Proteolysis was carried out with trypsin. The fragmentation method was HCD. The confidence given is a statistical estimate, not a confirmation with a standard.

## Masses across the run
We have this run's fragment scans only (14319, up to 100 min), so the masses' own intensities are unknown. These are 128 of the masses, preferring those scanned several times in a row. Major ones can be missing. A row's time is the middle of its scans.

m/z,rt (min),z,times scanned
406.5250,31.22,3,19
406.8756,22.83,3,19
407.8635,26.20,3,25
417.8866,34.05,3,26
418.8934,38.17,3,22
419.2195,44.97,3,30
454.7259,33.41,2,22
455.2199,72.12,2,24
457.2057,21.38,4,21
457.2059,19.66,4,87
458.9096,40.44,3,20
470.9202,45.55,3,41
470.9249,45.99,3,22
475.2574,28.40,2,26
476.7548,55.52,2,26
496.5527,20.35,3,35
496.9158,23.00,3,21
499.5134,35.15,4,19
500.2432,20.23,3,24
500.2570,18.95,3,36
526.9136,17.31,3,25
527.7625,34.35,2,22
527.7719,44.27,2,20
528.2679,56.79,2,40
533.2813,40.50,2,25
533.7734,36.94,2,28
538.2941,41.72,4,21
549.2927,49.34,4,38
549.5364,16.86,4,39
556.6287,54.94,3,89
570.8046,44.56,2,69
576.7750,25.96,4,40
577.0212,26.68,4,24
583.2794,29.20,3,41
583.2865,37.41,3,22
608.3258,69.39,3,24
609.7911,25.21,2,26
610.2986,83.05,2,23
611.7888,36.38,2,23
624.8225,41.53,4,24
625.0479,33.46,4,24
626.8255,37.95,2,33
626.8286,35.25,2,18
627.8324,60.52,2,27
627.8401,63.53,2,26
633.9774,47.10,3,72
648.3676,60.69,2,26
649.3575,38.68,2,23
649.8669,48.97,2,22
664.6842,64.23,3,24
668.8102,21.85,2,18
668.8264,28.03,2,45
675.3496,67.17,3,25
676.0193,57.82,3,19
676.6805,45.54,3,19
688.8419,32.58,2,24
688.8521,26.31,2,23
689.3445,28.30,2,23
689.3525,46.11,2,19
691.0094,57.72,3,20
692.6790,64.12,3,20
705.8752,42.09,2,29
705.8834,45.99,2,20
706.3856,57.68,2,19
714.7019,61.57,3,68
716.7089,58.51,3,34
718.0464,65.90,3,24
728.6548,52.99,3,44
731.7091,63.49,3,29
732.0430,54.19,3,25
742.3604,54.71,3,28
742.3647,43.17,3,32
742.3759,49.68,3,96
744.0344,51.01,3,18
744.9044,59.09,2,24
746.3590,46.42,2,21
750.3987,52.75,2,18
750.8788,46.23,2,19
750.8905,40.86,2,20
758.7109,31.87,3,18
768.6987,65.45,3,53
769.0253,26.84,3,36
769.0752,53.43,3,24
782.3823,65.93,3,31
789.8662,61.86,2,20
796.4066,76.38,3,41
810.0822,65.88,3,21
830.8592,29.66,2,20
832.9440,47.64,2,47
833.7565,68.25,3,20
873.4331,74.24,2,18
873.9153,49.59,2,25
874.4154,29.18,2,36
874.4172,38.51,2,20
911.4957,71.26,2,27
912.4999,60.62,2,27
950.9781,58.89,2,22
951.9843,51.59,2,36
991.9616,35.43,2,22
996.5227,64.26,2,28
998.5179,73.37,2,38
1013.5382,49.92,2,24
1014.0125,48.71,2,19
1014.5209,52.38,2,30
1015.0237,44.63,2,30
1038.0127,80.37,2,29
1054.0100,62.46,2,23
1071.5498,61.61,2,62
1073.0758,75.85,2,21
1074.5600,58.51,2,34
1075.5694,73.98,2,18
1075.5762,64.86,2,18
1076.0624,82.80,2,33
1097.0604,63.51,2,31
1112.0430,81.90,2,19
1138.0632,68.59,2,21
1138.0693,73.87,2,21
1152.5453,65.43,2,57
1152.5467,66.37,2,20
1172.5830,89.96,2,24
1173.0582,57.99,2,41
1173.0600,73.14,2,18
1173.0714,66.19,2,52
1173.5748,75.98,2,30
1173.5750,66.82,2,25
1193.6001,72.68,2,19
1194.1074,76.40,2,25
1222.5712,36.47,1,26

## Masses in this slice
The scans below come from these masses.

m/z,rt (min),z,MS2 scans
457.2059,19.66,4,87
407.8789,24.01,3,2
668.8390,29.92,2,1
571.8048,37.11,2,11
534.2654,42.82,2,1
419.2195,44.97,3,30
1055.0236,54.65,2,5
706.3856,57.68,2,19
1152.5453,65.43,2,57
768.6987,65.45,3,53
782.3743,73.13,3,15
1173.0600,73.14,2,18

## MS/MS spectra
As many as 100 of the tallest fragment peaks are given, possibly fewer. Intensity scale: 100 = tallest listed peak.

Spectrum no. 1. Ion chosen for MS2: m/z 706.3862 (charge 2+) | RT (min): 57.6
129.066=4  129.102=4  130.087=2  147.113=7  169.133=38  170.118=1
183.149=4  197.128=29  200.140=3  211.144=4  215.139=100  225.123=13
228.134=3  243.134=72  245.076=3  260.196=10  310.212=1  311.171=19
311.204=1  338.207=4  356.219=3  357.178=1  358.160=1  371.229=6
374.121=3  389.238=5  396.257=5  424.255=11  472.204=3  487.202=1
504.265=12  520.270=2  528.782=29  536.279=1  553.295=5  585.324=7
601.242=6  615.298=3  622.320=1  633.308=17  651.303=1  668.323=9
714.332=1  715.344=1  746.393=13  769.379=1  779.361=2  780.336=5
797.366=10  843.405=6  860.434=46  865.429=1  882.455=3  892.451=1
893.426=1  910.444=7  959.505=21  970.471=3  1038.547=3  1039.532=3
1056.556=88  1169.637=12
Candidate: EILPVNIEDELK
Estimated confidence: confident
Alternatives: none in contention
Explained peaks: y1 (147.113) | y2 (260.196) | y3 (389.238) | y4 (504.265) | y5 (633.308) | y6 (746.393) | y7 (860.434) | y8 (959.505) | y9 (1056.556) | y9++ (528.782) | y10 (1169.637) | y10++ (585.324) | b2 (243.134) | b3 (356.219) | y1-H2O (129.102) | y1-NH3 (130.087) | y3-H2O (371.229) | y5-H2O (615.298) | y7-NH3 (843.405) | y9-H2O (1038.547) | y9-NH3 (1039.532) | y9-NH3++ (520.270) | b2-H2O (225.123) | b3-H2O (338.207) | a2 (215.139) | int. PV-CO (169.133) | int. LP-CO (183.149) | int. PV (197.128) | int. NI-CO (200.140) | int. LP (211.144) | int. NI (228.134) | int. ED (245.076) | int. LPV (310.212) | int. PVN (311.171) | int. NIE (357.178) | int. IED (358.160) | int. EDE (374.121) | int. LPVN (424.255) | int. NIED (472.204) | int. IEDE (487.202) | int. PVNIE (553.295) | int. PVNIED (668.323)

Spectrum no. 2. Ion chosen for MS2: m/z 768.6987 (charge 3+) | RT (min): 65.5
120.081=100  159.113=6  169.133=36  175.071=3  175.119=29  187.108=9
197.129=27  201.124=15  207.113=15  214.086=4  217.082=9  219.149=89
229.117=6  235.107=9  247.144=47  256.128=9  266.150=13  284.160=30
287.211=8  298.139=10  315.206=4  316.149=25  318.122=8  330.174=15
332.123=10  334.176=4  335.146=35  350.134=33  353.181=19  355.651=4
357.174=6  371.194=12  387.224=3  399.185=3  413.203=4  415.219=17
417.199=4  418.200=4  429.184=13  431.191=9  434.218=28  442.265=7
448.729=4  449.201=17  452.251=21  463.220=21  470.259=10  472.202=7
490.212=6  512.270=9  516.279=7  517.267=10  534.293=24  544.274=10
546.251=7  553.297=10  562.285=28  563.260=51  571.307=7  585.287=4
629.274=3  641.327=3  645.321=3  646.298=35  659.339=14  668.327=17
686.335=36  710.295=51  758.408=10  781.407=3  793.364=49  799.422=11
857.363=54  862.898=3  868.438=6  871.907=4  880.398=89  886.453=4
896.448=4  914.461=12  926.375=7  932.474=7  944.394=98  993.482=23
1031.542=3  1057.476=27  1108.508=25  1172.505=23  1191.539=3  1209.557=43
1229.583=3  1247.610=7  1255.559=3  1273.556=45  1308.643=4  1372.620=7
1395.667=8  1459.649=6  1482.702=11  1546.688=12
Candidate: VFSDLPVSSVTDLSFM[Oxidation]EVC[Carbamidomethyl]R
Estimated confidence: confident
Alternatives: none in contention
Explained peaks: y1 (175.119) | y2 (335.146) | y3 (434.218) | y4 (563.260) | y5 (710.295) | y5++ (355.651) | y6 (857.363) | y6++ (429.184) | y7 (944.394) | y8 (1057.476) | y9 (1172.505) | y10 (1273.556) | y11 (1372.620) | y12 (1459.649) | y13 (1546.688) | y15++ (871.907) | b2 (247.144) | b3 (334.176) | b4 (449.201) | b5 (562.285) | b6 (659.339) | b7 (758.408) | b9 (932.474) | b10 (1031.542) | b12 (1247.610) | y2-NH3 (318.122) | y5-CH4SO (646.298) | y6-CH4SO (793.364) | y7-CH4SO (880.398) | y7-H2O (926.375) | y8-CH4SO (993.482) | y9-CH4SO (1108.508) | y10-CH4SO (1209.557) | y15-H2O++ (862.898) | b4-H2O (431.191) | b5-H2O (544.274) | b6-H2O (641.327) | b9-H2O (914.461) | a2 (219.149) | a5 (534.293) | int. VS-CO (159.113) | int. PV-CO (169.133) | int. SS (175.071) | int. VS (187.108) | int. PV (197.129) | int. VT (201.124) | int. FS-CO (207.113) | int. TD (217.082) | int. DL (229.117) | int. FS (235.107) | int. PVS-H2O (266.150) | int. PVS (284.160) | int. SDL-H2O (298.139) | int. SDL (316.149) | int. FSD-H2O (332.123) | int. FSD (350.134) | int. PVSS (371.194) | int. SDLP (413.203) | int. TDLS (417.199) | int. FSDL (463.220) | int. PVSSV (470.259) | int. PVSSVT (571.307) | imm. F (120.081)

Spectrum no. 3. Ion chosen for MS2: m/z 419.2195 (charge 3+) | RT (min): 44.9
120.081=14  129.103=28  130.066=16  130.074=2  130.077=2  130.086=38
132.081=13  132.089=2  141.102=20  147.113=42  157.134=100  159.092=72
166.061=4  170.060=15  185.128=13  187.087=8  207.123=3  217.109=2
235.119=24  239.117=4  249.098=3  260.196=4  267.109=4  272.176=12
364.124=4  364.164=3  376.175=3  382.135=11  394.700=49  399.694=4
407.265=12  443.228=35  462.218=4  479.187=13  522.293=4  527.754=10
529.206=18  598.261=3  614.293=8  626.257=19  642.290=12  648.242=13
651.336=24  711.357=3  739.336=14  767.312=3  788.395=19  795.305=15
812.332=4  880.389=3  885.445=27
Candidate: ALWPHEDFIK
Estimated confidence: confident
Alternatives: none in contention
Explained peaks: y1 (147.113) | y2 (260.196) | y3 (407.265) | y4 (522.293) | y5 (651.336) | y6 (788.395) | y6++ (394.700) | y7 (885.445) | y7++ (443.228) | b2 (185.128) | y1-H2O (129.103) | y1-NH3 (130.086) | y8-NH3++ (527.754) | a2 (157.134) | int. PH-CO (207.123) | int. PH (235.119) | int. HE-H2O (249.098) | int. HE (267.109) | int. HED-H2O (364.124) | int. PHE (364.164) | int. HED (382.135) | int. PHED (479.187) | int. HEDF (529.206) | int. PHEDF (626.257) | int. PHEDFI (739.336) | imm. F (120.081) | imm. W (159.092)

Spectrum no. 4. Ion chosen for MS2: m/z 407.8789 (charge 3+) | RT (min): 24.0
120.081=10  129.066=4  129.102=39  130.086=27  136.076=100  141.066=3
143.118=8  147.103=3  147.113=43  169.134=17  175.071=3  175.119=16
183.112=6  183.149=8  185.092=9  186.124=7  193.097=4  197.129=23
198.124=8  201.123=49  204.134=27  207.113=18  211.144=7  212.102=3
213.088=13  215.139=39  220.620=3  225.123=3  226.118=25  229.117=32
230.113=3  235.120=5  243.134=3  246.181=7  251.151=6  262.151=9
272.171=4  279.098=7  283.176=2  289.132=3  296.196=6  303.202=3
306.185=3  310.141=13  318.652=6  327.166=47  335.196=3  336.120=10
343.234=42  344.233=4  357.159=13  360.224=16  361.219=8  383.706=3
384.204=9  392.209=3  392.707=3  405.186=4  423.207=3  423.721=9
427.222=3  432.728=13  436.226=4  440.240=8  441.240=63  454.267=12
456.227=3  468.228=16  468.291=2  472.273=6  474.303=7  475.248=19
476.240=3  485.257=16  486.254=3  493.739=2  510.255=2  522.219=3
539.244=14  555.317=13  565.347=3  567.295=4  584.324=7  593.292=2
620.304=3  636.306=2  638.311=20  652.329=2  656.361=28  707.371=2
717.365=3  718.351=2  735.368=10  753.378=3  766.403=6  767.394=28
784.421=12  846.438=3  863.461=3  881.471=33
Candidate: KC[Carbamidomethyl]PVVYDGVGK
Estimated confidence: confident
Alternatives: none in contention
Explained peaks: y1 (147.113) | y2 (204.134) | y3 (303.202) | y4 (360.224) | y5 (475.248) | y6 (638.311) | b2 (289.132) | b4 (485.257) | b4++ (243.134) | b5 (584.324) | y1-H2O (129.102) | y1-NH3 (130.086) | y2-H2O (186.124) | y6-H2O (620.304) | b4-NH3 (468.228) | b5-NH3 (567.295) | int. PVV (296.196) | int. YDG (336.120) | int. C[Carbamidomethyl]PV (357.159) | int. C[Carbamidomethyl]PVV (456.227) | imm. Y (136.076)

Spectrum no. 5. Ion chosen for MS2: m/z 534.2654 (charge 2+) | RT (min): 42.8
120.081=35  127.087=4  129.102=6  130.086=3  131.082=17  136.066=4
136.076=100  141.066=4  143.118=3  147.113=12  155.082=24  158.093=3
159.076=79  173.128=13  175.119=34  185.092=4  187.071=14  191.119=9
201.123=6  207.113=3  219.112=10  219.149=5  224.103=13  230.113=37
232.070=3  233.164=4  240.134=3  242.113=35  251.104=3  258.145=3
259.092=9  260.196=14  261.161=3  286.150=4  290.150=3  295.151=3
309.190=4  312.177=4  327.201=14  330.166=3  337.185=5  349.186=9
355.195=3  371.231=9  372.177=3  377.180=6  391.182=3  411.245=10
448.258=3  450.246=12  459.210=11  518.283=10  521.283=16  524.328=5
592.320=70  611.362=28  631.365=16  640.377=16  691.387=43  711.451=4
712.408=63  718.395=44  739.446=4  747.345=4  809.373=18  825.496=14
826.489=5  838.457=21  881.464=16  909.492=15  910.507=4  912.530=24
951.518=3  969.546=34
Candidate: DAYSIEELK
Estimated confidence: confident
Alternatives: none in contention
Explained peaks: y1 (147.113) | y2 (260.196) | y4 (518.283) | y5 (631.365) | y6 (718.395) | y7 (881.464) | b2 (187.071) | y1-H2O (129.102) | y1-NH3 (130.086) | y3-H2O (371.231) | a2 (159.076) | int. SIE (330.166) | int. IEE (372.177) | int. SIEE (459.210) | imm. Y (136.076)

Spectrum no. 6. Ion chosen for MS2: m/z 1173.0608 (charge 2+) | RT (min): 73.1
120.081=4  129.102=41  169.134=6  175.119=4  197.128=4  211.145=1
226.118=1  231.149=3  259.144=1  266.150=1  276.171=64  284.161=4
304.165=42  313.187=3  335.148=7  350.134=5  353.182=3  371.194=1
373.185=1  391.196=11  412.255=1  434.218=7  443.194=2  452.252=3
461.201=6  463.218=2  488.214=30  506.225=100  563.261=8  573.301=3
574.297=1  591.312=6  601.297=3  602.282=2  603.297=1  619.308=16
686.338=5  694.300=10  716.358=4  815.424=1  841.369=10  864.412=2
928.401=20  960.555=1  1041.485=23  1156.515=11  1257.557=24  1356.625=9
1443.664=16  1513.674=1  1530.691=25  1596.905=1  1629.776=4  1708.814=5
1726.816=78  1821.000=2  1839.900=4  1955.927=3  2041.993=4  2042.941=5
Relative to scan 2, the neutral mass is about 41.03 Da heavier. Recurring here: that scan's y1, y2, y3 and y4.
Candidate: [Carbamidomethyl]-VFSDLPVSSVTDLSFMEVC[Carbamidomethyl]R
Estimated confidence: likely
Alternatives: none in contention
Explained peaks: y1 (175.119) | y2 (335.148) | y3 (434.218) | y4 (563.261) | y5 (694.300) | y6 (841.369) | y7 (928.401) | y8 (1041.485) | y9 (1156.515) | y10 (1257.557) | y11 (1356.625) | y12 (1443.664) | y13 (1530.691) | y14 (1629.776) | y15 (1726.816) | y16 (1839.900) | b2 (304.165) | b3 (391.196) | b4 (506.225) | b5 (619.308) | b6 (716.358) | b7 (815.424) | y13-NH3 (1513.674) | y15-H2O (1708.814) | b3-H2O (373.185) | b4-H2O (488.214) | b5-H2O (601.297) | a1 (129.102) | a2 (276.171) | a5 (591.312) | int. PV-CO (169.134) | int. PV (197.128) | int. LP (211.145) | int. PVS-H2O (266.150) | int. PVS (284.161) | int. FSD (350.134) | int. PVSS (371.194) | int. FSDL (463.218) | imm. F (120.081)

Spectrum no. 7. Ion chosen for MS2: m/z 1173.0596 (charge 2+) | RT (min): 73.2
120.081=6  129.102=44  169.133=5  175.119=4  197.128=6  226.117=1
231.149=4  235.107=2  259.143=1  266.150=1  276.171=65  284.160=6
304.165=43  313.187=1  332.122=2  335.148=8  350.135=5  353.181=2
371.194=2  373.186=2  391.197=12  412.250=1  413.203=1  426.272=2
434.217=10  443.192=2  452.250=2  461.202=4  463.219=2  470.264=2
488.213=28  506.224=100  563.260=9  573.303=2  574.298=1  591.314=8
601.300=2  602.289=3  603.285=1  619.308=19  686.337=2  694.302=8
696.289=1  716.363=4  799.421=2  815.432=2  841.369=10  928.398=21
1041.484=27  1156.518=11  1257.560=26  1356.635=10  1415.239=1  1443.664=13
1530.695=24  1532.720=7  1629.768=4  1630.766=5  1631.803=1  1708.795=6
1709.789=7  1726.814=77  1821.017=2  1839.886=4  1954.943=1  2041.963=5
Compared with scan 2, this peptide measures about 41.03 Da heavier. Shared peaks include scan 2's y1, y2, y3 and y4.
Candidate: [Carbamidomethyl]-VFSDLPVSSVTDLSFMEVC[Carbamidomethyl]R
Estimated confidence: likely
Alternatives: none in contention
Explained peaks: y1 (175.119) | y2 (335.148) | y3 (434.217) | y4 (563.260) | y5 (694.302) | y6 (841.369) | y7 (928.398) | y8 (1041.484) | y9 (1156.518) | y10 (1257.560) | y11 (1356.635) | y12 (1443.664) | y13 (1530.695) | y14 (1629.768) | y15 (1726.814) | y16 (1839.886) | y17 (1954.943) | y18 (2041.963) | b2 (304.165) | b3 (391.197) | b4 (506.224) | b5 (619.308) | b6 (716.363) | b7 (815.432) | y15-H2O (1708.795) | y15-NH3 (1709.789) | b3-H2O (373.186) | b4-H2O (488.213) | b5-H2O (601.300) | a1 (129.102) | a2 (276.171) | a5 (591.314) | int. PV-CO (169.133) | int. PV (197.128) | int. FS (235.107) | int. PVS-H2O (266.150) | int. PVS (284.160) | int. FSD-H2O (332.122) | int. FSD (350.135) | int. PVSS (371.194) | int. SDLP (413.203) | int. FSDL (463.219) | int. PVSSV (470.264) | imm. F (120.081) | y14 isotope (1630.766)

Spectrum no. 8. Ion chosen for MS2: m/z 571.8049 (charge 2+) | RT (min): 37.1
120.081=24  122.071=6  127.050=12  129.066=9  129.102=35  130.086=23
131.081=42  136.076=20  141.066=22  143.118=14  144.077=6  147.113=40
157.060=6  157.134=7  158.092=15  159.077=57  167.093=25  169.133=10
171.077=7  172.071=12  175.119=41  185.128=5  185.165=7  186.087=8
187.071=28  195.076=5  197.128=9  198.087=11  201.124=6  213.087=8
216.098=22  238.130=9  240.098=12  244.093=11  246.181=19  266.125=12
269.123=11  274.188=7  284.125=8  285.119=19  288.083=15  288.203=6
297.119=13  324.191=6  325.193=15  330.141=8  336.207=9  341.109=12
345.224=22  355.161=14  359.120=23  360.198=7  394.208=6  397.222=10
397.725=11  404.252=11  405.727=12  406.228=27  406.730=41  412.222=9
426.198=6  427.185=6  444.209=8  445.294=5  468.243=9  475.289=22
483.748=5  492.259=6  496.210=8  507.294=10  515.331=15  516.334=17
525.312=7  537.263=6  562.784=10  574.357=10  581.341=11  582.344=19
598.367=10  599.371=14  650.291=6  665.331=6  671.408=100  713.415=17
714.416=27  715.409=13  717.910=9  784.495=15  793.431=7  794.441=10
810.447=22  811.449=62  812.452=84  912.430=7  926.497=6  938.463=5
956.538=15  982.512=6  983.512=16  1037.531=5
Candidate: ADGDLPVAGSIK
Estimated confidence: confident
Alternatives: none in contention
Explained peaks: y1 (147.113) | y4 (404.252) | y5 (475.289) | y6 (574.357) | y7 (671.408) | y7++ (336.207) | y8 (784.495) | y10 (956.538) | b2 (187.071) | b3 (244.093) | b4 (359.120) | y1-H2O (129.102) | y1-NH3 (130.086) | b4-H2O (341.109) | a2 (159.077) | a3 (216.098) | int. DGD (288.083) | int. PVAGS (412.222)

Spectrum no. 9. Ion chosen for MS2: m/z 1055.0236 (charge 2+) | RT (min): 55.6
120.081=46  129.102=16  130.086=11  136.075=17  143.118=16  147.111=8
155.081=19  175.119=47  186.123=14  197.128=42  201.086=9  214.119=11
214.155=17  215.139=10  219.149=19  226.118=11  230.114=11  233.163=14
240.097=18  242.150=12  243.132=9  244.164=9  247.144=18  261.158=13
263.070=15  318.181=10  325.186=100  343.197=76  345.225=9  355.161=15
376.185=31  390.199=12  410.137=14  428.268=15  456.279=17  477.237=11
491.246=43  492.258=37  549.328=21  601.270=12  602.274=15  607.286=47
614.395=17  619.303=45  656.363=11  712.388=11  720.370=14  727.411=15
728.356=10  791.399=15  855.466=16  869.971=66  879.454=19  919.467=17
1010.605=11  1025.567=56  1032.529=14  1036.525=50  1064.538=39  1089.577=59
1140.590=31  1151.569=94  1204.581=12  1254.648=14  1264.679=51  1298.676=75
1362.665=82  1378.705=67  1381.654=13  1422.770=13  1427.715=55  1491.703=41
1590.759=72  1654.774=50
Candidate: VFAENGINISGQFLQTNEK
Estimated confidence: probable
Alternatives: none in contention
Explained peaks: y1 (147.111) | y3 (390.199) | y4 (491.246) | y5 (619.303) | y7 (879.454) | y9 (1064.538) | y10 (1151.569) | y12 (1378.705) | b2 (247.144) | b3 (318.181) | y1-H2O (129.102) | y1-NH3 (130.086) | y5-NH3 (602.274) | a2 (219.149) | int. LQT-H2O (325.186) | int. LQT (343.197) | imm. F (120.081)

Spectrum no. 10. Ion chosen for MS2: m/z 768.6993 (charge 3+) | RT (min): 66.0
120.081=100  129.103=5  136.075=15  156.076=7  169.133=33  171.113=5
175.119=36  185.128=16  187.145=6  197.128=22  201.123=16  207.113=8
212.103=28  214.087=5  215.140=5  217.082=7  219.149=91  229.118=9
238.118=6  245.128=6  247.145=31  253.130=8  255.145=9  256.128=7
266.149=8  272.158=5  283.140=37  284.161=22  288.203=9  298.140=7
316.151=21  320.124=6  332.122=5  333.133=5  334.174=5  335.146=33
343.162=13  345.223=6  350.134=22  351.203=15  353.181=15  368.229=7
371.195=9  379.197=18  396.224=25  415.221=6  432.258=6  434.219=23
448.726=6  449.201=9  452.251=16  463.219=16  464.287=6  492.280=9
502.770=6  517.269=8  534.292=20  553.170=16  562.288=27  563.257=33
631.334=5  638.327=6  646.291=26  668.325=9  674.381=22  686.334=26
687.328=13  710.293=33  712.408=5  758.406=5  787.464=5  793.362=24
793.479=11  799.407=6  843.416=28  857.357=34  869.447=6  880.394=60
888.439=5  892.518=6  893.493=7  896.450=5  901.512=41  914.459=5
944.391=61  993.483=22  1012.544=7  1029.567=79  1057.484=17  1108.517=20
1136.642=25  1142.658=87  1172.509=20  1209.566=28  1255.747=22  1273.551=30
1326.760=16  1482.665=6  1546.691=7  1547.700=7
The same precursor as scan 2. Shared peaks include that scan's y4, y5, y6, y7, y8, y9, y10 and y13.
Candidate: VFSDLPVSSVTDLSFM[Oxidation]EVC[Carbamidomethyl]R
Estimated confidence: confident
Alternatives: none in contention
Explained peaks: y1 (175.119) | y2 (335.146) | y3 (434.219) | y4 (563.257) | y5 (710.293) | y6 (857.357) | y7 (944.391) | y8 (1057.484) | y9 (1172.509) | y10 (1273.551) | y13 (1546.691) | b2 (247.145) | b3 (334.174) | b4 (449.201) | b5 (562.288) | b7 (758.406) | y5-CH4SO (646.291) | y6-CH4SO (793.362) | y7-CH4SO (880.394) | y8-CH4SO (993.483) | b9-H2O (914.459) | a2 (219.149) | a5 (534.292) | int. PVS-H2O (266.149) | int. PVS (284.161) | int. SDL-H2O (298.140) | int. SDL (316.151) | int. FSD-H2O (332.122) | int. FSD (350.134) | int. FSDL (463.219) | imm. F (120.081) | y13 isotope (1547.700)

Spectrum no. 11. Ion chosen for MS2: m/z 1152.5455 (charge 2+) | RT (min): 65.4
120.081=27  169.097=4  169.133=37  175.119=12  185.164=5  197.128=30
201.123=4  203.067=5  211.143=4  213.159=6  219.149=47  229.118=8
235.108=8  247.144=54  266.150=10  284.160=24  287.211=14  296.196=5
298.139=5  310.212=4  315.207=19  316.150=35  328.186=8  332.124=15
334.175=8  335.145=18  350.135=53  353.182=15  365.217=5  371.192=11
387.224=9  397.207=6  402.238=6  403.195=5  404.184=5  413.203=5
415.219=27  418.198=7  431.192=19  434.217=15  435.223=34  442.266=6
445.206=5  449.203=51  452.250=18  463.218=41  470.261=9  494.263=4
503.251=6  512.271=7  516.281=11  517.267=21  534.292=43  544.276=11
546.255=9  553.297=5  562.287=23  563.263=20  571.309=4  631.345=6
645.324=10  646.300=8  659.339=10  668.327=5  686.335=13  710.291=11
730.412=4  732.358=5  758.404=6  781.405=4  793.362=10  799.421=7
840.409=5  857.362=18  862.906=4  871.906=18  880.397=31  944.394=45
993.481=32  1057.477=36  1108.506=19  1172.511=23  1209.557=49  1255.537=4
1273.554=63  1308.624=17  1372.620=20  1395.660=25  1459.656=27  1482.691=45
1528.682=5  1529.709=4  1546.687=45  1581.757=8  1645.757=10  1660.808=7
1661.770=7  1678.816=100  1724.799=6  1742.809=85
Same neutral mass as scan 10, at another charge. Shared peaks include that scan's y4, y5, y6, y7, y8, y9, y10 and y13.
Candidate: VFSDLPVSSVTDLSFM[Oxidation]EVC[Carbamidomethyl]R
Estimated confidence: confident
Alternatives: none in contention
Explained peaks: y1 (175.119) | y2 (335.145) | y3 (434.217) | y4 (563.263) | y5 (710.291) | y6 (857.362) | y7 (944.394) | y8 (1057.477) | y9 (1172.511) | y10 (1273.554) | y11 (1372.620) | y12 (1459.656) | y13 (1546.687) | y14 (1645.757) | y15 (1742.809) | y15++ (871.906) | b2 (247.144) | b3 (334.175) | b4 (449.203) | b5 (562.287) | b6 (659.339) | b7 (758.404) | y5-CH4SO (646.300) | y6-CH4SO (793.362) | y7-CH4SO (880.397) | y8-CH4SO (993.481) | y9-CH4SO (1108.506) | y10-CH4SO (1209.557) | y10-H2O (1255.537) | y11-CH4SO (1308.624) | y12-CH4SO (1395.660) | y13-CH4SO (1482.691) | y13-H2O (1528.682) | y14-CH4SO (1581.757) | y15-CH4SO (1678.816) | y15-H2O (1724.799) | y15-H2O++ (862.906) | b4-H2O (431.192) | b5-H2O (544.276) | a2 (219.149) | a5 (534.292) | a6 (631.345) | a7 (730.412) | int. PV-CO (169.133) | int. PV (197.128) | int. VT (201.123) | int. SD (203.067) | int. LP (211.143) | int. DL (229.118) | int. FS (235.108) | int. PVS-H2O (266.150) | int. PVS (284.160) | int. SDL-H2O (298.139) | int. LPV (310.212) | int. SDL (316.150) | int. FSD-H2O (332.124) | int. FSD (350.135) | int. PVSS (371.192) | int. SDLP (413.203) | int. FSDL (463.218) | int. PVSSV (470.261) | int. PVSSVT (571.309) | imm. F (120.081)

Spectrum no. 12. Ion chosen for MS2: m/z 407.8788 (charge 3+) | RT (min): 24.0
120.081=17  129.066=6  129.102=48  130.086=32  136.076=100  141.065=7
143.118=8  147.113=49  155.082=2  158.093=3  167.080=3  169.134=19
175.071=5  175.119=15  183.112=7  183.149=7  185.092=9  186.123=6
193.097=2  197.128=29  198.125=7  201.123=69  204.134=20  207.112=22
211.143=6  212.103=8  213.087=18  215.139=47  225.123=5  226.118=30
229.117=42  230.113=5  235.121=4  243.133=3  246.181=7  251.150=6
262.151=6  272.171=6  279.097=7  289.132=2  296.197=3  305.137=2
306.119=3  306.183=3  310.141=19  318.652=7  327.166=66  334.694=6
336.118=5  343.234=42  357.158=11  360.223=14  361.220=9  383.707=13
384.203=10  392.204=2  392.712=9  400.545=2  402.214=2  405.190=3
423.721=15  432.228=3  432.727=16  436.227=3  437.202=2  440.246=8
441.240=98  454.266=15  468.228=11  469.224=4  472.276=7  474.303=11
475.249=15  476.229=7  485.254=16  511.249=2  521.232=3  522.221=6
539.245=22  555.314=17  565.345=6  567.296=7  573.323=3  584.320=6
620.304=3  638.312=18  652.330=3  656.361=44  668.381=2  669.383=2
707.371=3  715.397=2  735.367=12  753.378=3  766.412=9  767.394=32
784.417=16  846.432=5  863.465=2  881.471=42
The same precursor as scan 4 and at about the same time. The peaks in common include scan 4's b4, b4++, b5, y1, y2, y4, y5 and y6.
Candidate: KC[Carbamidomethyl]PVVYDGVGK
Estimated confidence: confident
Alternatives: none in contention
Explained peaks: y1 (147.113) | y2 (204.134) | y4 (360.223) | y5 (475.249) | y6 (638.312) | b2 (289.132) | b4 (485.254) | b4++ (243.133) | b5 (584.320) | y1-H2O (129.102) | y1-NH3 (130.086) | y2-H2O (186.123) | y6-H2O (620.304) | b4-NH3 (468.228) | b5-NH3 (567.296) | int. PVV (296.197) | int. YDG (336.118) | int. C[Carbamidomethyl]PV (357.158) | imm. Y (136.076)

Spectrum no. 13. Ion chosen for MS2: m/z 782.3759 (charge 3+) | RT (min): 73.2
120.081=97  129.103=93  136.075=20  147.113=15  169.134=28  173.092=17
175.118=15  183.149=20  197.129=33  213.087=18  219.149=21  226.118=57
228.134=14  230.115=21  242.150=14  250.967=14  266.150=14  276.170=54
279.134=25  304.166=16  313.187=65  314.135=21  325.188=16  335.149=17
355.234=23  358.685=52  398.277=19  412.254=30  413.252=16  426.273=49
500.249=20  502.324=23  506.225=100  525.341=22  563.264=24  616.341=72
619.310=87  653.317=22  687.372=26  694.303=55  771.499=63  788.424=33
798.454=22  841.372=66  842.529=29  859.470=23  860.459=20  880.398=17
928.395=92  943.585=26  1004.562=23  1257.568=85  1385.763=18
Relative to scan 11, this peptide measures about 41.03 Da heavier. Recurring here: scan 11's y1, y2 and y4.
Candidate: [Carbamidomethyl]-VFSDLPVSSVTDLSFMEVC[Carbamidomethyl]R
Estimated confidence: likely
Alternatives: none in contention
Explained peaks: y1 (175.118) | y2 (335.149) | y4 (563.264) | y5 (694.303) | y6 (841.372) | y7 (928.395) | y10 (1257.568) | b2 (304.166) | b4 (506.225) | b5 (619.310) | a1 (129.103) | a2 (276.170) | int. PV-CO (169.134) | int. PV (197.129) | imm. F (120.081)

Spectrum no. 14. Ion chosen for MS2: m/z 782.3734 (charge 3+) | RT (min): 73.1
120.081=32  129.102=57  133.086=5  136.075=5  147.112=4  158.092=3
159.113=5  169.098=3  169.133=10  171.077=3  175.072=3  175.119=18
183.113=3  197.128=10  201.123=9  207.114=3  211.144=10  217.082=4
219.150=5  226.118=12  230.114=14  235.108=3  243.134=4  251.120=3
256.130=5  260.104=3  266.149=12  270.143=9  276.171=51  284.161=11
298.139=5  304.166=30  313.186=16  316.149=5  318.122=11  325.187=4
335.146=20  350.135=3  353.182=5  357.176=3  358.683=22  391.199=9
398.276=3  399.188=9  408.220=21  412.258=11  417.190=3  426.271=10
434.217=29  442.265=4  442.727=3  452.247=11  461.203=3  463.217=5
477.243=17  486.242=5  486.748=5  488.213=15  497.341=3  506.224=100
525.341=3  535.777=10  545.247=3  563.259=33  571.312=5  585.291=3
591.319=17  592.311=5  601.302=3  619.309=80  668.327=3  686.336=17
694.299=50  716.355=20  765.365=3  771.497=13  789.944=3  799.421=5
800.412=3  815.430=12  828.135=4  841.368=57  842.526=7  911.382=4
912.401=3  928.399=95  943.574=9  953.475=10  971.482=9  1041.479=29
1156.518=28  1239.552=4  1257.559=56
Relative to scan 11, the neutral mass is about 41.02 Da heavier. Recurring here: that scan's y1, y2, y3 and y4.
Candidate: [Carbamidomethyl]-VFSDLPVSSVTDLSFMEVC[Carbamidomethyl]R
Estimated confidence: likely
Alternatives: none in contention
Explained peaks: y1 (175.119) | y2 (335.146) | y3 (434.217) | y4 (563.259) | y5 (694.299) | y6 (841.368) | y7 (928.399) | y8 (1041.479) | y9 (1156.518) | y10 (1257.559) | b2 (304.166) | b3 (391.199) | b4 (506.224) | b5 (619.309) | b6 (716.355) | b7 (815.430) | y1-NH3 (158.092) | y2-NH3 (318.122) | y3-NH3 (417.190) | y4-H2O (545.247) | y7-NH3 (911.382) | y10-H2O (1239.552) | b4-H2O (488.213) | b5-H2O (601.302) | b9-H2O (971.482) | a1 (129.102) | a2 (276.171) | int. PV-CO (169.133) | int. SS (175.072) | int. VT-H2O (183.113) | int. PV (197.128) | int. VT (201.123) | int. FS-CO (207.114) | int. LP (211.144) | int. TD (217.082) | int. FS (235.108) | int. VC[Carbamidomethyl] (260.104) | int. PVS-H2O (266.149) | int. PVS (284.161) | int. SDL-H2O (298.139) | int. SDL (316.149) | int. FSD (350.135) | int. FSDL (463.217) | int. PVSSVT (571.312) | imm. F (120.081)

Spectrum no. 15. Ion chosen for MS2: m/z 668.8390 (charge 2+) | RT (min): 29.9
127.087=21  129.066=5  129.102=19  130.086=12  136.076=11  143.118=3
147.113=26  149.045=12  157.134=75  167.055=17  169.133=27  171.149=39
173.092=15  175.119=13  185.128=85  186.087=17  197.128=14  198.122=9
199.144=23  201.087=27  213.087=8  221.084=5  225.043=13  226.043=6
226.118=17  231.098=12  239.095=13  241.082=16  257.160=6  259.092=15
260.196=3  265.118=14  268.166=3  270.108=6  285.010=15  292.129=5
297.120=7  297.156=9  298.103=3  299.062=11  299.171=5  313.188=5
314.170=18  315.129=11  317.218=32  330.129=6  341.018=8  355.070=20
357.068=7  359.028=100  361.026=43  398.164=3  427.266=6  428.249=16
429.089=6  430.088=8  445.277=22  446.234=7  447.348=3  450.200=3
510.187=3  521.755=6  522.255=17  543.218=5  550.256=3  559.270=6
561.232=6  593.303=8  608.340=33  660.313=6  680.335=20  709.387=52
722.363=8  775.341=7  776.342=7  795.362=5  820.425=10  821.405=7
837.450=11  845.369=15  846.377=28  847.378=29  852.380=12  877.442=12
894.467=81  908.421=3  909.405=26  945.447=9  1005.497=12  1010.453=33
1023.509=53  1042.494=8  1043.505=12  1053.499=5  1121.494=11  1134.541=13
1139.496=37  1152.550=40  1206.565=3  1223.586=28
Candidate: LAEEGQTYQGLK
Estimated confidence: confident
Alternatives: none in contention
Explained peaks: y1 (147.113) | y2 (260.196) | y3 (317.218) | y4 (445.277) | y5 (608.340) | y6 (709.387) | y7 (837.450) | y8 (894.467) | y9 (1023.509) | y10 (1152.550) | y11 (1223.586) | b2 (185.128) | b3 (314.170) | y1-H2O (129.102) | y1-NH3 (130.086) | y4-H2O (427.266) | y4-NH3 (428.249) | y7-NH3 (820.425) | y8-NH3 (877.442) | y9-H2O (1005.497) | y10-H2O (1134.541) | y11-NH3 (1206.565) | a2 (157.134) | int. EGQ-H2O (297.120) | int. QGL (299.171) | int. EGQ (315.129) | int. AEE (330.129) | int. GQTY (450.200) | imm. Y (136.076)
Probably mixed in: VVETGGNSFAAER/2 at m/z 668.83, with y1 (175.119) | b2 (199.144) | y4 (446.234) | y5 (593.303) | y6 (680.335) | y9 (908.421)

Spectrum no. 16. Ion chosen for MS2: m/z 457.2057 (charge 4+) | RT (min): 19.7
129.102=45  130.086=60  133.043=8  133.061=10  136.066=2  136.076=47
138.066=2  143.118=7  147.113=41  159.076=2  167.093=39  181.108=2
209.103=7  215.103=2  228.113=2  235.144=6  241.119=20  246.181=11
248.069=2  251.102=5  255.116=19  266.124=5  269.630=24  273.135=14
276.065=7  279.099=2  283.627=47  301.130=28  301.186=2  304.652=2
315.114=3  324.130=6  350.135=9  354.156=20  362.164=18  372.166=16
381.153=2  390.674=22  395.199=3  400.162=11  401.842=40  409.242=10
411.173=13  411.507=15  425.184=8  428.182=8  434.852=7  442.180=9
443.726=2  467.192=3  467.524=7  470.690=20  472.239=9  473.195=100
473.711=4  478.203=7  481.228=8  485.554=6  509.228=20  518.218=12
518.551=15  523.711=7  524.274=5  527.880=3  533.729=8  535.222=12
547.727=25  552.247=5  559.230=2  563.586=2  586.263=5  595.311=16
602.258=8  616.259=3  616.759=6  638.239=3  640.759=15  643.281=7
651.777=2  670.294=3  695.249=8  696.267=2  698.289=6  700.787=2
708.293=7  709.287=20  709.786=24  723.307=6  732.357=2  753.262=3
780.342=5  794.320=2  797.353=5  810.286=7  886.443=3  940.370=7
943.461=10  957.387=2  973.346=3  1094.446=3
Candidate: unknown

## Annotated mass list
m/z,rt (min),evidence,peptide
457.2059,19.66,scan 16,not assigned
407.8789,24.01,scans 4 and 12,KC[Carbamidomethyl]PVVYDGVGK
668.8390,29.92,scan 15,LAEEGQTYQGLK
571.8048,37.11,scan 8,ADGDLPVAGSIK
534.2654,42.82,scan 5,DAYSIEELK
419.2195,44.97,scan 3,ALWPHEDFIK
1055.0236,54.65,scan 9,VFAENGINISGQFLQTNEK
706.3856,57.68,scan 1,EILPVNIEDELK
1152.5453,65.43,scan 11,VFSDLPVSSVTDLSFM[Oxidation]EVC[Carbamidomethyl]R
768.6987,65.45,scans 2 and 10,VFSDLPVSSVTDLSFM[Oxidation]EVC[Carbamidomethyl]R
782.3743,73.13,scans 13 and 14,[Carbamidomethyl]-VFSDLPVSSVTDLSFMEVC[Carbamidomethyl]R (uncertain)
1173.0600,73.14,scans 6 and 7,[Carbamidomethyl]-VFSDLPVSSVTDLSFMEVC[Carbamidomethyl]R (uncertain)